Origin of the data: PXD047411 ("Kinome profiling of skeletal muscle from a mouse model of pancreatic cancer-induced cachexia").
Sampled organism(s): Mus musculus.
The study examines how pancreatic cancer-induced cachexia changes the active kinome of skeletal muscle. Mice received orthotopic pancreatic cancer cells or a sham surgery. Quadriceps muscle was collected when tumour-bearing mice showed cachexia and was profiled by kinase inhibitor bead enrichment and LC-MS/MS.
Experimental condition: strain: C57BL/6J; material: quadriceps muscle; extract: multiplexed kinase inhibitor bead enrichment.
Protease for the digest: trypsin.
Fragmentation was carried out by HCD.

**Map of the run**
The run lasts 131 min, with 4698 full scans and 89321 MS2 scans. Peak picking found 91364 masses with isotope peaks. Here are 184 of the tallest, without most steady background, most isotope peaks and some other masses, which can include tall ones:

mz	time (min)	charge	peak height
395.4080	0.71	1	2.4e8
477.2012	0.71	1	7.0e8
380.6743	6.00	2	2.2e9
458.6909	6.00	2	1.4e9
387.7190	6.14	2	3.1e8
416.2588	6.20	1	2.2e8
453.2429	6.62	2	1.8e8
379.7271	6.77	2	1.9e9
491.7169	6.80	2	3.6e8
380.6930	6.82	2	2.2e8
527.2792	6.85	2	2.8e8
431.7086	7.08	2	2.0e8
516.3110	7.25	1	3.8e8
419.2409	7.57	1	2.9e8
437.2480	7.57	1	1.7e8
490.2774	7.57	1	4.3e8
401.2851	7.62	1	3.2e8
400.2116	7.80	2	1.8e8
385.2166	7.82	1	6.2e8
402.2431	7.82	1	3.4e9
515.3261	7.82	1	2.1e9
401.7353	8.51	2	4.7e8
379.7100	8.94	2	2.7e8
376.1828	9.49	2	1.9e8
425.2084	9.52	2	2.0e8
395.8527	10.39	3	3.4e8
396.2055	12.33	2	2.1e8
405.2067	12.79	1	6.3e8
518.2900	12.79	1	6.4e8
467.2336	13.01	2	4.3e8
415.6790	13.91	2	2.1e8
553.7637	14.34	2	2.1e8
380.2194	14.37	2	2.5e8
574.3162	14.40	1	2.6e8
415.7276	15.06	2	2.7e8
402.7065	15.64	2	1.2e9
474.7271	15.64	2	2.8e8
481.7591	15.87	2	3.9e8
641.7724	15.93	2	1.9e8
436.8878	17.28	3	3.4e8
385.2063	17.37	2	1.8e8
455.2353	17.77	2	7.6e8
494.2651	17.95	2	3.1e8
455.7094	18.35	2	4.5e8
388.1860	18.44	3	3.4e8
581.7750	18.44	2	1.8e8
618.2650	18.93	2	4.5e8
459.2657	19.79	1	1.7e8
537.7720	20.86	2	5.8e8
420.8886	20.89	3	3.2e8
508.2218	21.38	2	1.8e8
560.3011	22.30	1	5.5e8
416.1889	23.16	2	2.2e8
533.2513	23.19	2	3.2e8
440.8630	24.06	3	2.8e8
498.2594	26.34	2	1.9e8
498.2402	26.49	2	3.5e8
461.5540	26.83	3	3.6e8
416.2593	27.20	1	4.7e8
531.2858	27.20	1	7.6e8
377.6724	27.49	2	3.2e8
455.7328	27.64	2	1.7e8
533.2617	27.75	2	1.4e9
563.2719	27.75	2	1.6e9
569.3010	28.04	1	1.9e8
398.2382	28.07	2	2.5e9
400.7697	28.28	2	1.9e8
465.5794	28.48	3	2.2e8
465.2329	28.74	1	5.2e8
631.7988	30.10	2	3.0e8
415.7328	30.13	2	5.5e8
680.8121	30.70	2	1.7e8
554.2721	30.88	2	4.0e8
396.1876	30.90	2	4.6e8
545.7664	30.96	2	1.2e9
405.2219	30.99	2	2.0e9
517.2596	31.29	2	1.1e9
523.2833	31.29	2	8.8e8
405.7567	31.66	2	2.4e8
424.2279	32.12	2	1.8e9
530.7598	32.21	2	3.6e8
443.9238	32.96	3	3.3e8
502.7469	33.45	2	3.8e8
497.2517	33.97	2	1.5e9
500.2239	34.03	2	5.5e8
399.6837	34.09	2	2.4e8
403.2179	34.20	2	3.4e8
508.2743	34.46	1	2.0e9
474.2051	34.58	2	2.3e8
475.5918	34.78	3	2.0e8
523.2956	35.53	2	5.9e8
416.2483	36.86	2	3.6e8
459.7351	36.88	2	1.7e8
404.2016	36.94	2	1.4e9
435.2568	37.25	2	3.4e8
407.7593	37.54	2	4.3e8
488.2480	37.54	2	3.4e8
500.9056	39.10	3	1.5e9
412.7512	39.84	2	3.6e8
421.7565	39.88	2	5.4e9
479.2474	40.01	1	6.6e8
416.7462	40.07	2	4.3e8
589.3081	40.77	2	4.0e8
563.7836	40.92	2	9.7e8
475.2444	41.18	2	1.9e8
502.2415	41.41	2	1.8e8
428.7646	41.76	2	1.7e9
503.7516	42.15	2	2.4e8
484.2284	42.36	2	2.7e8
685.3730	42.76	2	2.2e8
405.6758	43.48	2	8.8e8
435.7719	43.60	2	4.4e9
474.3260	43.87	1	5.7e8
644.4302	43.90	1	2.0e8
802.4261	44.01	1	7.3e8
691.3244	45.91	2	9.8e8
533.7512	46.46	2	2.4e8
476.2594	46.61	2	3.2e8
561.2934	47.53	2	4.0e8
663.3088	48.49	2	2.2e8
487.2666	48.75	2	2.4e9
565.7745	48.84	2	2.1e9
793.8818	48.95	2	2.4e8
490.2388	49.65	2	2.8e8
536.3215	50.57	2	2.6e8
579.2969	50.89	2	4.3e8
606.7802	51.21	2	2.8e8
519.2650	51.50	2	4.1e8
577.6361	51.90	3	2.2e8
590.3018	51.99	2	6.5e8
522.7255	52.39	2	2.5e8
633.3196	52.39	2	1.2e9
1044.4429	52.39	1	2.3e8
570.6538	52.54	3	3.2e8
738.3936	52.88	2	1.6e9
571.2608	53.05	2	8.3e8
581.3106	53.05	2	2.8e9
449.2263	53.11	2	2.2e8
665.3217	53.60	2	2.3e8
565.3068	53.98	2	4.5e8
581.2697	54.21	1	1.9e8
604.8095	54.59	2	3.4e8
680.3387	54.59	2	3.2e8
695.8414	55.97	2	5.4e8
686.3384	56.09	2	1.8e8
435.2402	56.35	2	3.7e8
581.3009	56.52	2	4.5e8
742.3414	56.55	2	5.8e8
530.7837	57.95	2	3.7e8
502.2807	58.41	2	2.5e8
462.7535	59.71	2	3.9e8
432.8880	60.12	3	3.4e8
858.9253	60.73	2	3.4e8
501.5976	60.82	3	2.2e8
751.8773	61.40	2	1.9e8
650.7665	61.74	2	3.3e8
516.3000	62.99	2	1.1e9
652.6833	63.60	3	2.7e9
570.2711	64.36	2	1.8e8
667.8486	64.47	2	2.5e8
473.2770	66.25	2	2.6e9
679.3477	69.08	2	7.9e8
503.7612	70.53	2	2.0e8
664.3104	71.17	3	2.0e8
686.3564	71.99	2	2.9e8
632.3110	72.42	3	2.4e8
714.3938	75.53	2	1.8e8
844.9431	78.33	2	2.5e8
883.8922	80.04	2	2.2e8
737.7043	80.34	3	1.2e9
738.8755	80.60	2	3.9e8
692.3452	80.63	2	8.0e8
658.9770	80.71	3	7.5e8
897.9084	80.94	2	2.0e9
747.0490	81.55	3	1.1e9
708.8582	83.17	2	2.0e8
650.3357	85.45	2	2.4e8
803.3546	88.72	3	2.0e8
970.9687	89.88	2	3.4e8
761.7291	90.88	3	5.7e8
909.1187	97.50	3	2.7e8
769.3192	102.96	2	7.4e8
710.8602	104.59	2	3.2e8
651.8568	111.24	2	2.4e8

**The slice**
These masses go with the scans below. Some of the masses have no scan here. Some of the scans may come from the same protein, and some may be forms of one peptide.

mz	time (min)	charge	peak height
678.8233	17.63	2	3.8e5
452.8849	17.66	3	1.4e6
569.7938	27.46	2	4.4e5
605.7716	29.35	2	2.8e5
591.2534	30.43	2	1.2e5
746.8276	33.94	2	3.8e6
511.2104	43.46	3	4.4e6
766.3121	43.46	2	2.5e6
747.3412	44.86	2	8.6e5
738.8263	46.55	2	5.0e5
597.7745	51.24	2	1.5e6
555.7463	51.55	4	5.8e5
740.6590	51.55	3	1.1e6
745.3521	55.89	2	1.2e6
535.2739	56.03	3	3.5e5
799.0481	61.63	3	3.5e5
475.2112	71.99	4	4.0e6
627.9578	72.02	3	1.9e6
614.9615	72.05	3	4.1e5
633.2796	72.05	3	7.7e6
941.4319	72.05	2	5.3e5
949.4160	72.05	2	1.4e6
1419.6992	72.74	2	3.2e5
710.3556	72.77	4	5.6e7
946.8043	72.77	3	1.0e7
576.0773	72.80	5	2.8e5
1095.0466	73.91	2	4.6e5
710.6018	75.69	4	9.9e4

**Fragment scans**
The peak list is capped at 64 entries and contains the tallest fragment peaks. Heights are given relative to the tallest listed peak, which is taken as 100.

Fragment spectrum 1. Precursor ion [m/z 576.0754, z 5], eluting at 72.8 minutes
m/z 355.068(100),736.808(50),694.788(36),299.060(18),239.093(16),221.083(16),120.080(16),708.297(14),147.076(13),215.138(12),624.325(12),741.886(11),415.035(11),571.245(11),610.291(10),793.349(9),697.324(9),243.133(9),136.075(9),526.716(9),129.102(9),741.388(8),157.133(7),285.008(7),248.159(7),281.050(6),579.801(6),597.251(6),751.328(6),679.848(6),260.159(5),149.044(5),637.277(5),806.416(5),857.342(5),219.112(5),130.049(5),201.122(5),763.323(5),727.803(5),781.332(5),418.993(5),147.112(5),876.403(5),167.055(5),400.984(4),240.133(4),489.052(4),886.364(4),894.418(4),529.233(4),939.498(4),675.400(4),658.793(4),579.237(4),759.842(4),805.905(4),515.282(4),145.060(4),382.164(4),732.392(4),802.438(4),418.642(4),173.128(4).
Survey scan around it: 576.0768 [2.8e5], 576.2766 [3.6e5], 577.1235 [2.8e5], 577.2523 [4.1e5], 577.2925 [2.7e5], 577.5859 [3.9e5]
Candidate: ALQEAHQQTLDDLQAEEDKVNTLTK and a calcium ion in place of two protons (+37.947 Da), position not fixed by the fragments
Confidence: 40%
Fragment annotation: y1-18 at 129.102 | y1 at 147.112 | a2 at 157.133 | y2 at 248.159 | y9-18^2 at 515.282 | y10-18^2 at 579.801 | y11^2 at 624.325 | b11^2 at 637.277 | y6 at 675.400 | b12^2 at 694.788 | b13^2 at 751.328

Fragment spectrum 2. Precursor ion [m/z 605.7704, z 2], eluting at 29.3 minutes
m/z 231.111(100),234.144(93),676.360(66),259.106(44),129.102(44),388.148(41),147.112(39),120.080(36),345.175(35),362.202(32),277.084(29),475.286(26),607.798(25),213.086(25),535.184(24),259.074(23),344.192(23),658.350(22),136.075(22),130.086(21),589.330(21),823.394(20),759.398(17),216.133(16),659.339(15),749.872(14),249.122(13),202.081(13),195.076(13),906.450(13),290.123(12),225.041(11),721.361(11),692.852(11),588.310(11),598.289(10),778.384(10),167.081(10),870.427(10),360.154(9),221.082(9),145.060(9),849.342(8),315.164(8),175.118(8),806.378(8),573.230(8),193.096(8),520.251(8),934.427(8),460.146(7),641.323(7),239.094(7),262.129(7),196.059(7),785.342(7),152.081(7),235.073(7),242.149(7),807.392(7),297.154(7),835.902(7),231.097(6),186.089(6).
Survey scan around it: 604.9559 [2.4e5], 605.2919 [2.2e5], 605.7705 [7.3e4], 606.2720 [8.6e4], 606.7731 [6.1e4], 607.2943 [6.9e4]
Candidate: EFE(-h2o)M(ox)SNLQSK
Confidence: 50%
Competing matches: E(-h2o)FEM(ox)SNLQSK, 35%
Fragment annotation, assuming the first: Imm-F at 120.080 | y1-18 at 129.102 | y1-17 at 130.086 | y1 at 147.112 | int(SN) at 202.081 | y2-18 at 216.133 | y2 at 234.144 | int(M(ox)S) at 235.073 | int(LQ) at 242.149 | a2 at 249.122 | int(E(-h2o)M(ox)) at 259.074 | b2-18 at 259.106 | int(SNL-18) at 297.154 | int(SNL) at 315.164 | y3-18 at 344.192 | y3-17 at 345.175 | a3 at 360.154 | y3 at 362.202 | b3 at 388.148 | int(E(-h2o)M(ox)SN) at 460.146 | y4 at 475.286 | b4 at 535.184 | y5 at 589.330 | y6-18 at 658.350 | y6-17 at 659.339 | y6 at 676.360 | y7-64 at 759.398 | b7-64 at 785.342 | y7 at 823.394 | b7 at 849.342 | y8-64 at 870.427 | y8 at 934.427

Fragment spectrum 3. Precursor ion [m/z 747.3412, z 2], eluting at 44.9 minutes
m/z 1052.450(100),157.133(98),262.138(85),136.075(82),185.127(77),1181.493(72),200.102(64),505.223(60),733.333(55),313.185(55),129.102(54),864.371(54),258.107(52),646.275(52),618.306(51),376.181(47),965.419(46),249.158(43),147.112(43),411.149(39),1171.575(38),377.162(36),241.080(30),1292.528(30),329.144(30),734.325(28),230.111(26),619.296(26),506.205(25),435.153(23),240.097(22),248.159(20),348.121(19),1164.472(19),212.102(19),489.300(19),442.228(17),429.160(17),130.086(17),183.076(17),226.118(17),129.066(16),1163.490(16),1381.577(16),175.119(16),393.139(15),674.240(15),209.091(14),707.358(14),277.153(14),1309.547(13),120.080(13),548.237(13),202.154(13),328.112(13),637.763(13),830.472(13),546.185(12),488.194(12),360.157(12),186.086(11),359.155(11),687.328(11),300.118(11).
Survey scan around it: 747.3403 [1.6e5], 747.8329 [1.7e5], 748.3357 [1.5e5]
Candidate: LAQESTMDIENDK
Confidence: 99%
Fragment annotation: y1-18 at 129.102 | y1-17 at 130.086 | y1 at 147.112 | a2 at 157.133 | b2 at 185.127 | int(AQ) at 200.102 | int(QE-28) at 230.111 | int(QE-18) at 240.097 | int(QE) at 258.107 | y2 at 262.138 | b3 at 313.185 | int(AQE) at 329.144 | int(TMD) at 348.121 | y3-17 at 359.155 | int(MDI) at 360.157 | y3 at 376.181 | int(STMD) at 435.153 | b4 at 442.228 | y4-17 at 488.194 | y4 at 505.223 | y5 at 618.306 | y11-18^2 at 646.275 | y6 at 733.333 | y7 at 864.371 | y8 at 965.419 | y9 at 1052.450 | y10-18 at 1163.490 | y10-17 at 1164.472 | y10 at 1181.493 | y11-17 at 1292.528 | y11 at 1309.547

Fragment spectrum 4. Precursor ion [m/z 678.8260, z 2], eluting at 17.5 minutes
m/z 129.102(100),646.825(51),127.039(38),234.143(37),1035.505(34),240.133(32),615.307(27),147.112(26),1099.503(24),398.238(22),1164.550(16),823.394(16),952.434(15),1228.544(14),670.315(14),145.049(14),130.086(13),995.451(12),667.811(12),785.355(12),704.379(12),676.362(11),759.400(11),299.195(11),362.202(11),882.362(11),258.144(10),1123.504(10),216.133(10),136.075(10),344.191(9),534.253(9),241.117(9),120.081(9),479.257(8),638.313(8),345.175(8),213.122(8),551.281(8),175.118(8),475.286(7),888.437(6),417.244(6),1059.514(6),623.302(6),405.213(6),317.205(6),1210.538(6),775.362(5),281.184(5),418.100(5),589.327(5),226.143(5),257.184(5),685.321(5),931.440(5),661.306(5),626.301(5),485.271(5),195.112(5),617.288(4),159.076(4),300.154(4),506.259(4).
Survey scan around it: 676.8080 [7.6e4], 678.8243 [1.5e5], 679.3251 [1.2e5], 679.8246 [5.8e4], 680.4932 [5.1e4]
Candidate: KEFEM(ox)SNLQSK
Confidence: 99%
Fragment annotation: Imm-F at 120.081 | y1-18 at 129.102 | y1-17 at 130.086 | y1 at 147.112 | y2-18 at 216.133 | y2 at 234.143 | b2-18 at 240.133 | b2-17 at 241.117 | b2 at 258.144 | y3-18 at 344.191 | y3-17 at 345.175 | y3 at 362.202 | b3 at 405.213 | y4 at 475.286 | a4 at 506.259 | b4 at 534.253 | y5 at 589.327 | b5-64 at 617.288 | precursor-64^2 at 646.825 | precursor-17^2 at 670.315 | y6 at 676.362 | y7-64 at 759.400 | y7 at 823.394 | b7 at 882.362 | y8-64 at 888.437 | y8 at 952.434 | b8 at 995.451 | y9-64 at 1035.505 | y9 at 1099.503 | b9 at 1123.504 | y10-64 at 1164.550 | b10 at 1210.538 | y10 at 1228.544

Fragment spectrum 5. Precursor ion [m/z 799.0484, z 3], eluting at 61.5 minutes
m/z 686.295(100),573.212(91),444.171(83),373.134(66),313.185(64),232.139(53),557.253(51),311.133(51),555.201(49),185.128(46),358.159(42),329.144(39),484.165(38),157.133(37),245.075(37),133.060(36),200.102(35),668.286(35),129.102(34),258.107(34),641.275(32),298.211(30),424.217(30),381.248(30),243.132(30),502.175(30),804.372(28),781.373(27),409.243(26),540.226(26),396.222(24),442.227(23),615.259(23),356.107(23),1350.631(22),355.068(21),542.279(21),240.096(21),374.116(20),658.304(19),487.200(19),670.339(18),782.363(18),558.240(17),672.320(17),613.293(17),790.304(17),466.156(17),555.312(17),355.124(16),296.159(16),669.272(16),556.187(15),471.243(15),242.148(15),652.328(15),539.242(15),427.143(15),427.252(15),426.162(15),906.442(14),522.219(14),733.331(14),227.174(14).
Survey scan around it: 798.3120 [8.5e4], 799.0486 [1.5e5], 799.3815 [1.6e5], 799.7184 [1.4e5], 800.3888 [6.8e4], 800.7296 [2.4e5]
Candidate: ALQEAHQQTLDDLQAEEDKVN
Confidence: 90%
Fragment annotation: y1 at 133.060 | a2 at 157.133 | b2 at 185.128 | b3-17 at 296.159 | b3 at 313.185 | b4-18 at 424.217 | b4 at 442.227 | y6 at 733.331 | y7 at 804.372 | b8 at 906.442 | b12 at 1350.631

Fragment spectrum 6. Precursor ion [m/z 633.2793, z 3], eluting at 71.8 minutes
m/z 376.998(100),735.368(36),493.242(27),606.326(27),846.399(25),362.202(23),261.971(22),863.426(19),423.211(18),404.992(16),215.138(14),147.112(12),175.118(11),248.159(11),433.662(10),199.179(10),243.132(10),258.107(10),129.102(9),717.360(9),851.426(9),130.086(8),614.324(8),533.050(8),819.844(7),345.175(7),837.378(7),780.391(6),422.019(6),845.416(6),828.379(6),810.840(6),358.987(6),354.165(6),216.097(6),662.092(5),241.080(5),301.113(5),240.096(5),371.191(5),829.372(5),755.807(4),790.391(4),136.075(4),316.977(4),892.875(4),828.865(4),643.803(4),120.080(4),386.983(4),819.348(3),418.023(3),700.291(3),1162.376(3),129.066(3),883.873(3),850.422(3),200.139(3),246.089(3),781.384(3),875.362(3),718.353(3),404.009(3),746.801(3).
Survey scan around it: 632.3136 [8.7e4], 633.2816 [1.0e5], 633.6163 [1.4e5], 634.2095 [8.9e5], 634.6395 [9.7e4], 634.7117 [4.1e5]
Candidate: LEQQVDDLEGSLEQEK and a calcium ion in place of two protons (+37.947 Da), position not fixed by the fragments
Confidence: 40%
Fragment annotation: y1-18 at 129.102 | y1-17 at 130.086 | y1 at 147.112 | a2 at 215.138 | b2 at 243.132 | b3-17 at 354.165 | b3 at 371.191 | y12^2 at 700.291 | y13-17^2 at 755.807 | y7 at 790.391 | y14-18^2 at 819.348 | y14-17^2 at 819.844 | y15-18^2 at 883.873 | y15^2 at 892.875

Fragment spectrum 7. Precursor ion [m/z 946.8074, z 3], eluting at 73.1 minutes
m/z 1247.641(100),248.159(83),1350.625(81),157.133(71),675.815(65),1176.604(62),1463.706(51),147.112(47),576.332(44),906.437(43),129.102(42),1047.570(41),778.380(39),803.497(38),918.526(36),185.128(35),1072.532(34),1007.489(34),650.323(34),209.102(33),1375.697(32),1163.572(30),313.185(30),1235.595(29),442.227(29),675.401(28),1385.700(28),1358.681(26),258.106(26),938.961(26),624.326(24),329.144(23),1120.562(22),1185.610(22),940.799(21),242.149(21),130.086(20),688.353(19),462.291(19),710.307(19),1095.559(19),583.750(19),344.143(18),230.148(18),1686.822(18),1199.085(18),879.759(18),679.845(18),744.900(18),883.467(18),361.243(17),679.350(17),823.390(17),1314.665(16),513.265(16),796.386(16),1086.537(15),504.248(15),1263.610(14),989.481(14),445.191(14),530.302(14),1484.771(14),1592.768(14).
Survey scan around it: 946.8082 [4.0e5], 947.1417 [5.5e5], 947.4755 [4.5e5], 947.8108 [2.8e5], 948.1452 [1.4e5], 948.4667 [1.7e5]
Against scan 5, the neutral mass is about 443.28 Da heavier. The peaks in common include that scan's b2, b3, b4, b8 and b12. Shifted by that mass: scan 5's y1 to 576.332 (y5 here), y6 to 1176.604 (y10 here), y7 to 1247.641 (y11 here).
Candidate: ALQEAHQQTLDDLQAEEDKVNTLTK
Confidence: 99%
Fragment annotation: y1-18 at 129.102 | y1-17 at 130.086 | y1 at 147.112 | a2 at 157.133 | b2 at 185.128 | int(AH) at 209.102 | y2-18 at 230.148 | int(LQ) at 242.149 | y2 at 248.159 | int(QE) at 258.106 | b3 at 313.185 | int(QEA) at 329.144 | int(LDD) at 344.143 | y3 at 361.243 | b4 at 442.227 | int(TLDD) at 445.191 | y4 at 462.291 | b9^2 at 504.248 | b5 at 513.265 | y5 at 576.332 | y11^2 at 624.326 | b6 at 650.323 | y6 at 675.401 | b12^2 at 675.815 | y12-18^2 at 679.350 | y12-17^2 at 679.845 | y12^2 at 688.353 | y13^2 at 744.900 | b7 at 778.380 | b14^2 at 796.386 | y7 at 803.497 | b15-17^2 at 823.390 | b8 at 906.437 | y8 at 918.526 | precursor-18^3 at 940.799 | b9-18 at 989.481 | b9 at 1007.489 | y9 at 1047.570 | y19-17^2 at 1086.537 | b10 at 1120.562 | y20^2 at 1163.572 | y10 at 1176.604 | y21^2 at 1199.085 | b11 at 1235.595 | y11 at 1247.641 | y22^2 at 1263.610 | b12 at 1350.625 | y12-17 at 1358.681 | y12 at 1375.697 | b13 at 1463.706

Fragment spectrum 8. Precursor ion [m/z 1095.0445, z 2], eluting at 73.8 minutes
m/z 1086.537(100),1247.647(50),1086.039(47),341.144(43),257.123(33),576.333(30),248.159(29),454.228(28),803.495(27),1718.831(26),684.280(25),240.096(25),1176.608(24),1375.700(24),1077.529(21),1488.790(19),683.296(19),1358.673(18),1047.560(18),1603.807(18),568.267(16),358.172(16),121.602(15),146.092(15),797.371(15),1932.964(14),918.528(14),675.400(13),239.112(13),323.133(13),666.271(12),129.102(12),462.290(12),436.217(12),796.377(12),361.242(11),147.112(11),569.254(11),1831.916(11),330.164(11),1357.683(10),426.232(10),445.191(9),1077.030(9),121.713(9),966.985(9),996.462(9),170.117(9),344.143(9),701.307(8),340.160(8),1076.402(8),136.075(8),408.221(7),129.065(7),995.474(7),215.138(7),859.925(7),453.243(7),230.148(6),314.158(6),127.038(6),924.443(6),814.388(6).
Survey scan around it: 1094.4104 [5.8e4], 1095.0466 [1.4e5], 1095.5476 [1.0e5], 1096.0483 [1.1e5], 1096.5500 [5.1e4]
Against scan 7, the neutral mass is about 649.33 Da lighter. The peaks in common include that scan's y5, y6, y7, y8, y9, y10, y11 and y12. Moved by the same mass: that scan's b9 to 358.172 (b3 here), b12 to 701.307 (b6 here), b13 to 814.388 (b7 here).
Candidate: QQTLDDLQAEEDKVNTLTK
Confidence: 99%
Fragment annotation: y1-18 at 129.102 | y1 at 147.112 | int(TL) at 215.138 | y2-18 at 230.148 | b2-18 at 239.112 | b2-17 at 240.096 | y2 at 248.159 | b2 at 257.123 | int(TLD) at 330.164 | b3-18 at 340.160 | b3-17 at 341.144 | int(LDD) at 344.143 | b3 at 358.172 | y3 at 361.242 | int(TLDD) at 445.191 | b4-18 at 453.243 | b4-17 at 454.228 | y4 at 462.290 | b5-18 at 568.267 | b5-17 at 569.254 | y5 at 576.333 | y6 at 675.400 | b6-18 at 683.296 | b6-17 at 684.280 | b6 at 701.307 | b7-18 at 796.377 | b7-17 at 797.371 | y7 at 803.495 | b7 at 814.388 | y15^2 at 859.925 | y8 at 918.528 | b8-18 at 924.443 | y17^2 at 966.985 | b9-18 at 995.474 | b9-17 at 996.462 | y9 at 1047.560 | precursor-18^2 at 1086.039 | precursor-17^2 at 1086.537 | y10 at 1176.608 | y11 at 1247.647 | y12-18 at 1357.683 | y12-17 at 1358.673 | y12 at 1375.700 | y13 at 1488.790 | y14 at 1603.807 | y15 at 1718.831 | y16 at 1831.916 | y17 at 1932.964

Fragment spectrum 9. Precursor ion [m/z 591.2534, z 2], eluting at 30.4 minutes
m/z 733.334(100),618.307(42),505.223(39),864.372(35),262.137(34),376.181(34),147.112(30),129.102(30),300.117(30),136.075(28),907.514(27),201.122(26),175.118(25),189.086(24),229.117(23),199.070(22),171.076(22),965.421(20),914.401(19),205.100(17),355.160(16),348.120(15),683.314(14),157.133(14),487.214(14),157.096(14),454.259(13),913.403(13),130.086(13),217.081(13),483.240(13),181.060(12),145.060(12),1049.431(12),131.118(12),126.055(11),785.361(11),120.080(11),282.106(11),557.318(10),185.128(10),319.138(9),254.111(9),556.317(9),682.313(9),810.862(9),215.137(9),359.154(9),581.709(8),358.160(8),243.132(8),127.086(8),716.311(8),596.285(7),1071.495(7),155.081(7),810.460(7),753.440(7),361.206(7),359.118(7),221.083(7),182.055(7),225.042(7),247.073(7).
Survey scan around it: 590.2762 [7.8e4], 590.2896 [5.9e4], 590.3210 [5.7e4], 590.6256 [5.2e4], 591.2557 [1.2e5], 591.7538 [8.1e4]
Relative to scan 3, the neutral mass is about 312.18 Da lighter. The peaks in common include that scan's y1, y2, y3, y4, y5, y6, y7 and y8.
Candidate: ESTMDIENDK
Confidence: 99%
Fragment annotation: y1-18 at 129.102 | y1-17 at 130.086 | y1 at 147.112 | a2 at 189.086 | b2-18 at 199.070 | int(DI-28) at 201.122 | int(IE-28) at 215.137 | b2 at 217.081 | int(DI) at 229.117 | int(IE) at 243.132 | int(MD) at 247.073 | y2 at 262.137 | b3-18 at 300.117 | int(TMD) at 348.120 | int(DIE) at 358.160 | int(END) at 359.118 | y3-17 at 359.154 | y3 at 376.181 | y4-18 at 487.214 | y4 at 505.223 | y5 at 618.307 | y6-17 at 716.311 | y6 at 733.334 | y7 at 864.372 | y8 at 965.421

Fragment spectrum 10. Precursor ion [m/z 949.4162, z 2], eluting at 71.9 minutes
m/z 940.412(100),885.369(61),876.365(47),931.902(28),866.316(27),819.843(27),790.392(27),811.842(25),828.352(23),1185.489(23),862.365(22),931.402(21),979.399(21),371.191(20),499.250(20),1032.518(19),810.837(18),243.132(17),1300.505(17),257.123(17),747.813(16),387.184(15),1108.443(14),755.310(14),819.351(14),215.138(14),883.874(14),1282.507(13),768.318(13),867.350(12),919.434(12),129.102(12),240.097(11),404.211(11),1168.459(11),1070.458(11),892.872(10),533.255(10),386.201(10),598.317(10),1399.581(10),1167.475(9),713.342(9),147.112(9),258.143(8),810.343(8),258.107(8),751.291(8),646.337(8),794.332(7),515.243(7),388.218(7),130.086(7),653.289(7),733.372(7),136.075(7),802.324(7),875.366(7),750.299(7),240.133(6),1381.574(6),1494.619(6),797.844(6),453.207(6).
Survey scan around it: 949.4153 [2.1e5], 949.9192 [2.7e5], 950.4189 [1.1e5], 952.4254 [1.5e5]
Candidate: LEQQVDDLEGSLEQEK with a calcium ion in place of two protons (+37.947 Da) (unlocalised)
Confidence: 90%
Fragment annotation: y1-18 at 129.102 | y1-17 at 130.086 | y1 at 147.112 | a2 at 215.138 | int(EQ-18) at 240.097 | b2 at 243.132 | int(QQ) at 257.123 | int(EQ) at 258.107 | y2-18 at 258.143 | b3 at 371.191 | y3-18 at 386.201 | y3-17 at 387.184 | y3 at 404.211 | b4 at 499.250 | y4-18 at 515.243 | y4 at 533.255 | b5 at 598.317 | y5 at 646.337 | b6 at 713.342 | y6 at 733.372 | y7 at 790.392 | y14-18^2 at 819.351 | y14-17^2 at 819.843 | y14^2 at 828.352 | b7 at 866.316 | y15-18^2 at 883.874 | y15^2 at 892.872 | y8 at 919.434 | precursor-18^2 at 940.412 | b8 at 979.399 | y9 at 1032.518 | b9 at 1108.443 | y10-18 at 1167.475 | y10-17 at 1168.459 | y10 at 1185.489 | y11-18 at 1282.507 | y11 at 1300.505 | y12-18 at 1381.574 | y12 at 1399.581 | b13 at 1494.619

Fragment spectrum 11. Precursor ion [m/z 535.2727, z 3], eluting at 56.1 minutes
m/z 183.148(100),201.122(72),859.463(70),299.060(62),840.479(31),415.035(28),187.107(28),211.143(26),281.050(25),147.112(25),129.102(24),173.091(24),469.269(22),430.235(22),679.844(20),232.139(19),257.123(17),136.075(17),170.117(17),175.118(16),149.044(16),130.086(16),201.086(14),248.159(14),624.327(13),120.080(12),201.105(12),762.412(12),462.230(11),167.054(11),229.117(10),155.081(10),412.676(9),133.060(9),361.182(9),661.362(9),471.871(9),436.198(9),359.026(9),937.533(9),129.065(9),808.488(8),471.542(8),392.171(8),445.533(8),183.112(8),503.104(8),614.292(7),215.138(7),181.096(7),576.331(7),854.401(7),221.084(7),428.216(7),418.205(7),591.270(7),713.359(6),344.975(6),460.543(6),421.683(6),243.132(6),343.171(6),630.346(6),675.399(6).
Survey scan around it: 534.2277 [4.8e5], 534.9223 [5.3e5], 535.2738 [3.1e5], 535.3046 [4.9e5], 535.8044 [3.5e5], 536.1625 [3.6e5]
Against scan 8, the neutral mass is about 585.28 Da lighter. Shared peaks include scan 8's y1, y2, y5 and y6. Moved by the same mass: that scan's b7 to 229.117 (b2 here).
Candidate: DLQAEEDKVNTLTK
Confidence: 90%
Fragment annotation: y1-18 at 129.102 | y1-17 at 130.086 | y1 at 147.112 | a2 at 201.122 | b2 at 229.117 | y2 at 248.159 | b4 at 428.216 | y5 at 576.331 | y11^2 at 624.327 | y6 at 675.399 | y12-17^2 at 679.844

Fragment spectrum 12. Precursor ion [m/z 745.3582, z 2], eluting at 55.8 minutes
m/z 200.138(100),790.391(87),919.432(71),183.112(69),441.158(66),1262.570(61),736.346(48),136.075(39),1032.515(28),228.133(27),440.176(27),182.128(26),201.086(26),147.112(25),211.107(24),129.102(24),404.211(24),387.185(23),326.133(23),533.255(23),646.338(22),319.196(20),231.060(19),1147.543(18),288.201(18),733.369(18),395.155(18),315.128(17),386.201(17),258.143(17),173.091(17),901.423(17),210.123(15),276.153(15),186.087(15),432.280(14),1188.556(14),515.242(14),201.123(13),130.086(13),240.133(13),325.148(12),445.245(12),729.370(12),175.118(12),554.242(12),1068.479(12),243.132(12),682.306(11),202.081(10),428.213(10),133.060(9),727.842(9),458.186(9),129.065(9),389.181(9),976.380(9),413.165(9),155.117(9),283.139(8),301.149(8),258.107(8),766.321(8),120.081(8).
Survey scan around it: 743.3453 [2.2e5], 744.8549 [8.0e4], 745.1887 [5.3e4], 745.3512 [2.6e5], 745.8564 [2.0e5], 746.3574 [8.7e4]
Relative to scan 10, this peptide measures about 408.12 Da lighter. Recurring here: scan 10's y1, y3, y4, y5, y6, y7, y8 and y9.
Candidate: QVDDLEGSLEQEK
Confidence: 90%
Fragment annotation: y1-18 at 129.102 | y1-17 at 130.086 | y1 at 147.112 | int(SL-18) at 183.112 | a2 at 200.138 | int(SL) at 201.123 | b2-18 at 210.123 | b2-17 at 211.107 | b2 at 228.133 | int(DD) at 231.060 | int(LE) at 243.132 | int(EQ) at 258.107 | y2-18 at 258.143 | y2 at 276.153 | b3-18 at 325.148 | b3-17 at 326.133 | y3-18 at 386.201 | y3-17 at 387.185 | y3 at 404.211 | b4-18 at 440.176 | b4-17 at 441.158 | b4 at 458.186 | y4-18 at 515.242 | y4 at 533.255 | b5-17 at 554.242 | y5 at 646.338 | b6-18 at 682.306 | y6 at 733.369 | precursor-18^2 at 736.346 | y7 at 790.391 | y8-18 at 901.423 | y8 at 919.432 | y9 at 1032.515 | b10-18 at 1068.479 | y10 at 1147.543 | y11 at 1262.570

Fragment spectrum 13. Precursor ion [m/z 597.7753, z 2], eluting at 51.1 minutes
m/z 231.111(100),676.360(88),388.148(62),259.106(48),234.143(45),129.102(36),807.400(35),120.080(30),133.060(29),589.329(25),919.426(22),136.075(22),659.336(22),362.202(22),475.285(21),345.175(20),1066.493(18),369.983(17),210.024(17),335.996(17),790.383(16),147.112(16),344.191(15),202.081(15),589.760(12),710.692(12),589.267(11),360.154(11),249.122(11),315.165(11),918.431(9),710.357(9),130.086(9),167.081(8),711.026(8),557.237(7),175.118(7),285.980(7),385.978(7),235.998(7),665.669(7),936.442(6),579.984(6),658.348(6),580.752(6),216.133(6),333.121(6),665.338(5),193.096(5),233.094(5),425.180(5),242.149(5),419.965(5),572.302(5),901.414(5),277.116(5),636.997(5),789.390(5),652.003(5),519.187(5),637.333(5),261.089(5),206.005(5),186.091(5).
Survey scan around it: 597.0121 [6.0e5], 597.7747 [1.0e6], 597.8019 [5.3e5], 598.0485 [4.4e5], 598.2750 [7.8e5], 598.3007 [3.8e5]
Relative to scan 4, the neutral mass is about 162.10 Da lighter. Recurring here: scan 4's y1, y2, y3, y4, y5 and y6.
Candidate: EFE(-h2o)MSNLQSK
Confidence: 50%
Competing matches: E(-h2o)FEMSNLQSK, 40%
Fragment annotation, assuming the first: Imm-F at 120.080 | y1-18 at 129.102 | y1-17 at 130.086 | y1 at 147.112 | int(SN) at 202.081 | y2-18 at 216.133 | y2 at 234.143 | int(LQ) at 242.149 | a2 at 249.122 | b2-18 at 259.106 | b2 at 277.116 | int(SNL) at 315.165 | int(MSN) at 333.121 | y3-18 at 344.191 | y3-17 at 345.175 | a3 at 360.154 | y3 at 362.202 | b3 at 388.148 | y4 at 475.285 | b4 at 519.187 | y5-17 at 572.302 | y5 at 589.329 | y6-18 at 658.348 | y6-17 at 659.336 | y6 at 676.360 | y7-18 at 789.390 | y7 at 807.400 | y8 at 918.431

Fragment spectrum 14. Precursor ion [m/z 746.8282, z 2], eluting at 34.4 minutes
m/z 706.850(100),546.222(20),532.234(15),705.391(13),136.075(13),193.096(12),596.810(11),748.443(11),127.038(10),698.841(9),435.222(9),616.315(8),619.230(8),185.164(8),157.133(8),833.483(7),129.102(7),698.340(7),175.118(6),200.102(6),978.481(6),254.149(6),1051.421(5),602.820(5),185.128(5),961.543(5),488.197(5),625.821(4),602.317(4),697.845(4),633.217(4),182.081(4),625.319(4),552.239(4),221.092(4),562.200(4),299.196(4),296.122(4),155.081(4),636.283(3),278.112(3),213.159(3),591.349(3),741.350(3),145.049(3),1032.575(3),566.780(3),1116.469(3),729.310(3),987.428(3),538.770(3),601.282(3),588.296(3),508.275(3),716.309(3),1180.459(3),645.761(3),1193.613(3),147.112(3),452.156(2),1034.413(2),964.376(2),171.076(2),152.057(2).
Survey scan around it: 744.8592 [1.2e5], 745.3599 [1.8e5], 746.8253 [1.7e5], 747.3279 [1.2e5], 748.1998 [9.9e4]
Candidate: LAQESTM(ox)DIEN(-nh3)DK
Confidence: 40%
Fragment annotation: y1-18 at 129.102 | y1 at 147.112 | a2 at 157.133 | b2 at 185.128 | y4 at 488.197 | y5 at 601.282 | y11-18^2 at 645.761 | y6 at 716.309 | y9-64 at 987.428 | y9 at 1051.421 | y10-64 at 1116.469 | y10 at 1180.459

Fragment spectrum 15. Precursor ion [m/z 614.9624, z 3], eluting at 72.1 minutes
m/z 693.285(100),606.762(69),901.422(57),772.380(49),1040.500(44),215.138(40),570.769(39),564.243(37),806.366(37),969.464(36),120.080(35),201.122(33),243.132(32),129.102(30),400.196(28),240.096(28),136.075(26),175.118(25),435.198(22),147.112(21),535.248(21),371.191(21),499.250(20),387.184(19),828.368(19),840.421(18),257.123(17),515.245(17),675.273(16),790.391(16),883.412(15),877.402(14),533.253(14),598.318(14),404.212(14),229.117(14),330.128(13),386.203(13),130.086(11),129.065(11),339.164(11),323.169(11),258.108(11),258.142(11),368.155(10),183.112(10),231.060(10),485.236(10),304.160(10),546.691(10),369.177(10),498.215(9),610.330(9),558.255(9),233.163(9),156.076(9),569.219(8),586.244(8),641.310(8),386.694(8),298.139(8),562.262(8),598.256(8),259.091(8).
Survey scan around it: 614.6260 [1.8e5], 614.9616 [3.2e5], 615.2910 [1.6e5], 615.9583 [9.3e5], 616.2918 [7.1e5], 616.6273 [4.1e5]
Candidate: no reliable match

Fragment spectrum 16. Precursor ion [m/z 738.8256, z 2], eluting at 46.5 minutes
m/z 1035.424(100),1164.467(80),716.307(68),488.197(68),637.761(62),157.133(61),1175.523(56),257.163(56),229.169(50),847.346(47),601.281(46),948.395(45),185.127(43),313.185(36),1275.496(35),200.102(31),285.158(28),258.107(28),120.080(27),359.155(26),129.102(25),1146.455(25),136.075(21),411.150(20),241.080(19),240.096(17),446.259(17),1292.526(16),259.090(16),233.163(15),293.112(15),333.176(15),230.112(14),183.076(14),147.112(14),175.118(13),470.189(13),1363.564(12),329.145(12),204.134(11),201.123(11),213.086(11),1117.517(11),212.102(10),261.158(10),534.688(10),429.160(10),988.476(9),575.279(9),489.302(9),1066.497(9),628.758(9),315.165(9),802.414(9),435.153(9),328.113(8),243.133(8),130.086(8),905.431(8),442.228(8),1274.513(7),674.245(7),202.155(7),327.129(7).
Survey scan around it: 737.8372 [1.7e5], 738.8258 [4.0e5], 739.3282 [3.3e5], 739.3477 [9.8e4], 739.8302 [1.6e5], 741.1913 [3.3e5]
Against scan 3, the neutral mass is about 17.03 Da lighter. Shared peaks include scan 3's b2, b3, b4 and y1. Shifted by that mass: that scan's y3 to 359.155, y4 to 488.197, y5 to 601.281, y6 to 716.307, y7 to 847.346.
Candidate: LAQESTMDIEN(-nh3)DK
Confidence: 75%
Fragment annotation: y1-18 at 129.102 | y1-17 at 130.086 | y1 at 147.112 | a2 at 157.133 | b2 at 185.127 | int(AQ) at 200.102 | int(QE-28) at 230.112 | int(QE-18) at 240.096 | int(IE) at 243.133 | int(QE) at 258.107 | b3 at 313.185 | int(AQE) at 329.145 | y3 at 359.155 | int(STMD) at 435.153 | b4 at 442.228 | y4-18 at 470.189 | y4 at 488.197 | y5 at 601.281 | y11-18^2 at 637.761 | y6 at 716.307 | y7 at 847.346 | y8 at 948.395 | y9 at 1035.424 | y10-18 at 1146.455 | y10 at 1164.467 | y11-18 at 1274.513 | y11-17 at 1275.496 | y11 at 1292.526 | y12 at 1363.564

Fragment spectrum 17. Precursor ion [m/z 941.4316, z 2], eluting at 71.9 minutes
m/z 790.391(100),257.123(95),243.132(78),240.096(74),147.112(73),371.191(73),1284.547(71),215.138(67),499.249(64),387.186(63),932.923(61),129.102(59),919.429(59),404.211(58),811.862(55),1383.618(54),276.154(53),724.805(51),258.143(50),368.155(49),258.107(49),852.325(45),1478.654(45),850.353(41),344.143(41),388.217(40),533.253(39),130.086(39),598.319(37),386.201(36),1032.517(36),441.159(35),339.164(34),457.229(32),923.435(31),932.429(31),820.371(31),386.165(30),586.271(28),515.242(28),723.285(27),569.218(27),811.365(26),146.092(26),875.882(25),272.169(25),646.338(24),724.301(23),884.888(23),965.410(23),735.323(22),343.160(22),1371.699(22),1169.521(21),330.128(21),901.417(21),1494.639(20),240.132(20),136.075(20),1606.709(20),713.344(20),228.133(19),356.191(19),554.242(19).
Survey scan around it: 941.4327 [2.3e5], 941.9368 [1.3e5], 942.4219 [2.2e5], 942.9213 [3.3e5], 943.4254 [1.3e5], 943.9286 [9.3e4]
Compared with scan 10, the neutral mass is about 15.97 Da lighter. Recurring here: that scan's b6, y1, y3, y4, y5, y7, y8 and y9. Shifted by that mass: scan 10's b7 to 850.353, b13 to 1478.654, y10 to 1169.521, y11 to 1284.547, y12 to 1383.618.
Candidate: LEQQVDDLEGSLEQEK with a sodium ion in place of a proton (+21.982 Da) (unlocalised)
Confidence: 90%
Fragment annotation: y1-18 at 129.102 | y1-17 at 130.086 | y1 at 147.112 | a2 at 215.138 | int(QV) at 228.133 | int(EQ-18) at 240.096 | b2 at 243.132 | int(QQ) at 257.123 | int(EQ) at 258.107 | y2-18 at 258.143 | y2 at 276.154 | int(QVD) at 343.160 | int(QQV) at 356.191 | int(EQQ-18) at 368.155 | b3 at 371.191 | int(EQQ) at 386.165 | y3-18 at 386.201 | y3-17 at 387.186 | y3 at 404.211 | b4 at 499.249 | y4-18 at 515.242 | y4 at 533.253 | b5 at 598.319 | y5 at 646.338 | b6 at 713.344 | y7 at 790.391 | y14-18^2 at 811.365 | y14-17^2 at 811.862 | y14^2 at 820.371 | b7 at 850.353 | y15-18^2 at 875.882 | y15^2 at 884.888 | y8-18 at 901.417 | y8 at 919.429 | precursor-18^2 at 932.429 | precursor-17^2 at 932.923 | y9 at 1032.517 | y10 at 1169.521 | y11 at 1284.547 | y12 at 1383.618 | b13 at 1478.654 | y13-17 at 1494.639 | b14 at 1606.709

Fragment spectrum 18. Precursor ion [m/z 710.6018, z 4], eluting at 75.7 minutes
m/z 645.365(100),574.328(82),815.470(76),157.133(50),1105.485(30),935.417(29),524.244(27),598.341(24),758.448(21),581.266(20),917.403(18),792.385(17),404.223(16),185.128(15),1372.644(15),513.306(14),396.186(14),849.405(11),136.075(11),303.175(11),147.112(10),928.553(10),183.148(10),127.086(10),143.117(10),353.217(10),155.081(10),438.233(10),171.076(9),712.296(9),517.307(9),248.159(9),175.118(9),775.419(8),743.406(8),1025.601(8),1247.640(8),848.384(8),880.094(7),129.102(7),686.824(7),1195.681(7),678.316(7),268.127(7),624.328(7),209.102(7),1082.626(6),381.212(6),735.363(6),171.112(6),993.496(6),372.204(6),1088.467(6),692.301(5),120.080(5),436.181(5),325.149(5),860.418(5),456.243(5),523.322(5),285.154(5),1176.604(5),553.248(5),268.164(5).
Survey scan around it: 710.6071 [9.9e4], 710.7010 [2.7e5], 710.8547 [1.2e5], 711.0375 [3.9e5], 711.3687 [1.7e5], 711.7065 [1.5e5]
Candidate: ALQEAHQQTLDDLQ(deam)AEEDKVNTLTK
Confidence: 45%
Competing matches: ALQEAHQQ(deam)TLDDLQAEEDKVNTLTK, 10%; ALQEAHQ(deam)QTLDDLQAEEDKVNTLTK, 10%; ALQEAHQQTLDDLQAEEDKVNTLTK with an M+1 precursor, 5%
Fragment annotation, assuming the first: y1-18 at 129.102 | y1 at 147.112 | a2 at 157.133 | b2 at 185.128 | y2 at 248.159 | y11^2 at 624.328 | y15^2 at 860.418 | y10 at 1176.604 | y11 at 1247.640

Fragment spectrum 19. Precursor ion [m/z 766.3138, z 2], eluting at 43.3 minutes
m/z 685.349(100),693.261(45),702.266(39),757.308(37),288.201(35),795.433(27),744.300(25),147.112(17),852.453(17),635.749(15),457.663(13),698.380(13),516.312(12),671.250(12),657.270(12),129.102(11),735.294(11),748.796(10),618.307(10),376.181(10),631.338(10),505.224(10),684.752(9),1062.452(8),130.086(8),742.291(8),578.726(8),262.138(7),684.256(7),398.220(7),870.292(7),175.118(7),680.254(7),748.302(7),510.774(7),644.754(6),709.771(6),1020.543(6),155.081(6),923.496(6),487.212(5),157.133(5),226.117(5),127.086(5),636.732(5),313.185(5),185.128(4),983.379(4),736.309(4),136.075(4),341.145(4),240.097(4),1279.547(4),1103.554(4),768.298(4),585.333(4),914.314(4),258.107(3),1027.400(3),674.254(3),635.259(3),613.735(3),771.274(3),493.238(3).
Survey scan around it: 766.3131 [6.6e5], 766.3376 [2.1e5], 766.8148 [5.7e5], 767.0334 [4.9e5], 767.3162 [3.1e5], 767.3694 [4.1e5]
Compared with scan 3, this peptide measures about 37.95 Da heavier. The peaks in common include that scan's b2, b3, y1, y2, y3, y4 and y5. Moved by the same mass: scan 3's y6 to 771.274.
Candidate: LAQESTMDIENDK with a calcium ion in place of two protons (+37.947 Da); the site is not settled
Confidence: 90%
Fragment annotation: y1-18 at 129.102 | y1-17 at 130.086 | y1 at 147.112 | a2 at 157.133 | b2 at 185.128 | y2 at 262.138 | b3 at 313.185 | y3 at 376.181 | y4-18 at 487.212 | y4 at 505.224 | y5 at 618.307 | y11^2 at 674.254 | y12^2 at 709.771 | precursor-18^2 at 757.308 | y6 at 771.274 | b8 at 914.314 | b9 at 1027.400

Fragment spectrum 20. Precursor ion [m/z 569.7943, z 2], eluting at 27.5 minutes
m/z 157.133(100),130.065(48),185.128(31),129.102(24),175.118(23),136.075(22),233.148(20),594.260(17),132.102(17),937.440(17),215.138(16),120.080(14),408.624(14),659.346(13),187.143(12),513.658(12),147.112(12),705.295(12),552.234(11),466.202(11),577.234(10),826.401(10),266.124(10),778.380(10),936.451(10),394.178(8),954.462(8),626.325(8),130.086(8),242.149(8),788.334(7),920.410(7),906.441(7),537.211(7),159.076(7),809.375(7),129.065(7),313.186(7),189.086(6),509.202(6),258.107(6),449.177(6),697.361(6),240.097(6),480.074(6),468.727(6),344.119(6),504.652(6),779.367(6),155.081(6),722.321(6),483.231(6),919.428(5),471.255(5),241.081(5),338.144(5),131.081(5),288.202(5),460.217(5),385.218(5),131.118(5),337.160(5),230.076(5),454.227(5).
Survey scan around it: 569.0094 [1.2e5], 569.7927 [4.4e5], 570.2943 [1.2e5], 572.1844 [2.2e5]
Relative to scan 5, this peptide measures about 1256.55 Da lighter. Shared peaks include scan 5's b2, b3 and b8.
Candidate: ALQEAHQQTL
Confidence: 99%
Fragment annotation: y1 at 132.102 | a2 at 157.133 | b2 at 185.128 | y2-18 at 215.138 | y2 at 233.148 | b3 at 313.186 | int(AHQ) at 337.160 | int(EAH) at 338.144 | int(QEAH) at 466.202 | y8-18^2 at 468.727 | y4-18 at 471.255 | y5 at 626.325 | y6 at 697.361 | b7 at 778.380 | y7-17 at 809.375 | y7 at 826.401 | b8 at 906.441 | y8-18 at 936.451 | y8-17 at 937.440 | y8 at 954.462

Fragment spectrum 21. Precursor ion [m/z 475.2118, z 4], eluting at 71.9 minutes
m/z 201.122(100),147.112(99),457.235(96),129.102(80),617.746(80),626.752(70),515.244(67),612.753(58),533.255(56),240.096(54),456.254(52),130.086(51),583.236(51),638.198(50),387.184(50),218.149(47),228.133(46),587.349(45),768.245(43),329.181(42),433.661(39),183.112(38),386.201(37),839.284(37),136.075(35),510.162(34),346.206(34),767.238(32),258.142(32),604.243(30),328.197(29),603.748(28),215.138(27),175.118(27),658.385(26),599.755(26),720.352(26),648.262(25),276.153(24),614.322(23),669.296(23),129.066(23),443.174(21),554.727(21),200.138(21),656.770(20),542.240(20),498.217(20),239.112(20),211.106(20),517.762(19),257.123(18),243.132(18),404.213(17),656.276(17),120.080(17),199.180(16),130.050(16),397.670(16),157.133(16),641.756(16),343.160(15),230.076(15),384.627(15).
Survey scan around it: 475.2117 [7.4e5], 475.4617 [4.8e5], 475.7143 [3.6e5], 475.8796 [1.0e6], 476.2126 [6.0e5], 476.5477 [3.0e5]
Candidate: LEQQVDDLEGSLEQEK with a calcium ion in place of two protons (+37.947 Da) (unlocalised)
Confidence: 40%
Fragment annotation: y1-18 at 129.102 | y1-17 at 130.086 | y1 at 147.112 | a2 at 215.138 | b2 at 243.132 | y2-18 at 258.142 | y2 at 276.153 | int(QVD) at 343.160 | y3-18 at 386.201 | y3-17 at 387.184 | y3 at 404.213 | y4-18 at 515.244 | y4 at 533.255 | y11-18^2 at 641.756

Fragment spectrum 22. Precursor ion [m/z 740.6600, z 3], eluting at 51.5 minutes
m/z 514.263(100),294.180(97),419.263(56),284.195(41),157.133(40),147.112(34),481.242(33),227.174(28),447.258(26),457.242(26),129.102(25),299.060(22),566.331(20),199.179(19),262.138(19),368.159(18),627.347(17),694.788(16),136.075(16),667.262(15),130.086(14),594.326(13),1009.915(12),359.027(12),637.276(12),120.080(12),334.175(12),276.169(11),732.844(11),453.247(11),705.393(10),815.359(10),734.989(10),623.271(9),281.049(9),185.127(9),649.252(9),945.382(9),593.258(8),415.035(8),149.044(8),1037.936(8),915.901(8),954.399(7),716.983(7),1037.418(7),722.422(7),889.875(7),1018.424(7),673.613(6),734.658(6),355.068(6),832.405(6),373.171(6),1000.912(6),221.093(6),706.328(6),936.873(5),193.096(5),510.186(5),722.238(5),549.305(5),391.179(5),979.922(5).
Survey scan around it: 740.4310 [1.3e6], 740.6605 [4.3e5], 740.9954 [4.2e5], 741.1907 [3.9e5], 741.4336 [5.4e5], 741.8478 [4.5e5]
Relative to scan 7, this peptide measures about 618.44 Da lighter. Shared peaks include scan 7's b2 and y1. Shifted by that mass, divided by the ion's charge: scan 7's y21^2 to 889.875 (y15^2 here), y22^2 to 954.399 (y16^2 here).
Candidate: ALQEAHQQTLDDLQAEEDK with a calcium ion in place of two protons (+37.947 Da) (unlocalised)
Confidence: 90%
Fragment annotation: y1-18 at 129.102 | y1-17 at 130.086 | y1 at 147.112 | a2 at 157.133 | b2 at 185.127 | y2 at 262.138 | y3-18 at 373.171 | y3 at 391.179 | b11^2 at 637.276 | y11-17^2 at 649.252 | b12^2 at 694.788 | y18^3 at 716.983 | precursor-18^3 at 734.658 | precursor-17^3 at 734.989 | b14^2 at 815.359 | y7 at 832.405 | y15^2 at 889.875 | y16-18^2 at 945.382 | y16^2 at 954.399 | b17^2 at 979.922 | y17-17^2 at 1009.915 | y17^2 at 1018.424

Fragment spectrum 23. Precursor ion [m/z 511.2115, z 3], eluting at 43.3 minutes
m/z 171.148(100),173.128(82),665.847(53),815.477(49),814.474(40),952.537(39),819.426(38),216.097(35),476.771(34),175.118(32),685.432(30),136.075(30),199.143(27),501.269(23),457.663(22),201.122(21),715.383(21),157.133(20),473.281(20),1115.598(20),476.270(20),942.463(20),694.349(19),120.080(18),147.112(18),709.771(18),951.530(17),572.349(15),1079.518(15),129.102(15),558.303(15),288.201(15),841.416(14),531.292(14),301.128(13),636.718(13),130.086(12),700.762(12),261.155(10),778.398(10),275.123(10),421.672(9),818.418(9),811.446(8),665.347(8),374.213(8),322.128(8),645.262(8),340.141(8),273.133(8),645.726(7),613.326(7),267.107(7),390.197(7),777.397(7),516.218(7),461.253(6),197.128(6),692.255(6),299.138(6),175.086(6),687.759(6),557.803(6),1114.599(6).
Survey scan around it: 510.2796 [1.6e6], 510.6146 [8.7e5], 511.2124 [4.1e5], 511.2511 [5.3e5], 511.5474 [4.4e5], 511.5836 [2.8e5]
Candidate: no confident match

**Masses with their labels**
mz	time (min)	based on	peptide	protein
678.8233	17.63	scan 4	KEFEM(ox)SNLQSK	Myh4 (or a close relative)
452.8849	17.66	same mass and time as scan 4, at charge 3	KEFEM(ox)SNLQSK	Myh4 (or a close relative)
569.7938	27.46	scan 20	ALQEAHQQTL	Myh4 (or a close relative)
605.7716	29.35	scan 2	EFE(-h2o)M(ox)SNLQSK (site uncertain)	Myh4 (or a close relative)
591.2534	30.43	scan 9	ESTMDIENDK	Myh4 (or a close relative)
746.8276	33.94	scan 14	LAQESTM(ox)DIEN(-nh3)DK (only a guess)	Myh4 (or a close relative), if the peptide is right
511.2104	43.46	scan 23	unassigned	-
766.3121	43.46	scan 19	LAQESTMDIENDK and a calcium ion in place of two protons (+37.947 Da), position not fixed by the fragments	Myh4 (or a close relative)
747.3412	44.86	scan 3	LAQESTMDIENDK	Myh4 (or a close relative)
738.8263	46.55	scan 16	LAQESTMDIEN(-nh3)DK (uncertain)	Myh4 (or a close relative), if the peptide is right
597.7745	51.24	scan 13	EFE(-h2o)MSNLQSK (site uncertain)	Myh4 (or a close relative)
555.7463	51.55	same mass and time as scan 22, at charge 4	ALQEAHQQTLDDLQAEEDK plus a calcium ion in place of two protons (+37.947 Da), site not determined	Myh4 (or a close relative)
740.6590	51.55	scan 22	ALQEAHQQTLDDLQAEEDK + a calcium ion in place of two protons (+37.947 Da) (site open)	Myh4 (or a close relative)
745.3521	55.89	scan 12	QVDDLEGSLEQEK	Myh4 (or a close relative)
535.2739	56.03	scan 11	DLQAEEDKVNTLTK	Myh4 (or a close relative)
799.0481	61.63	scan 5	ALQEAHQQTLDDLQAEEDKVN	Myh4 (or a close relative)
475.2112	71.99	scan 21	LEQQVDDLEGSLEQEK, carrying a calcium ion in place of two protons (+37.947 Da) at an undetermined site (only a guess)	Myh4 (or a close relative), if the peptide is right
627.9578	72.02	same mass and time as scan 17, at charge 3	LEQQVDDLEGSLEQEK with a sodium ion in place of a proton (+21.982 Da) (unlocalised)	Myh4 (or a close relative)
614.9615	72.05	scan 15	unassigned	-
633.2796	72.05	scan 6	LEQQVDDLEGSLEQEK and a calcium ion in place of two protons (+37.947 Da), position not fixed by the fragments (only a guess)	Myh4 (or a close relative), if the peptide is right
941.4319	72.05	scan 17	LEQQVDDLEGSLEQEK, carrying a sodium ion in place of a proton (+21.982 Da) at an undetermined site	Myh4 (or a close relative)
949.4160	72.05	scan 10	LEQQVDDLEGSLEQEK with a calcium ion in place of two protons (+37.947 Da) (unlocalised)	Myh4 (or a close relative)
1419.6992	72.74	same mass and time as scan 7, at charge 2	ALQEAHQQTLDDLQAEEDKVNTLTK	Myh4 (or a close relative)
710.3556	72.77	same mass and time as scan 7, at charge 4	ALQEAHQQTLDDLQAEEDKVNTLTK	Myh4 (or a close relative)
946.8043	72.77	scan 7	ALQEAHQQTLDDLQAEEDKVNTLTK	Myh4 (or a close relative)
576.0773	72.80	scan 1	ALQEAHQQTLDDLQAEEDKVNTLTK, carrying a calcium ion in place of two protons (+37.947 Da) at an undetermined site (only a guess)	Myh4 (or a close relative), if the peptide is right
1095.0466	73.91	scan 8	QQTLDDLQAEEDKVNTLTK	Myh4 (or a close relative)
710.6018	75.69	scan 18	ALQEAHQQTLDDLQ(deam)AEEDKVNTLTK (only a guess)	Myh4 (or a close relative), if the peptide is right

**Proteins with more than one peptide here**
- Scans 2, 3, 4, 5, 7, 8, 9, 10, 11, 12, 13, 17, 19, 20 and 22: 12 peptides of Myosin-4 (Myh4, Q5SX39). These scans cover residues 1002-1026, 1031-1046, 1065-1077 and 1087-1097 of its 1939 residues. Each could also come from a close relative. Scans 1, 6, 14, 16, 18 and 21 may belong here too.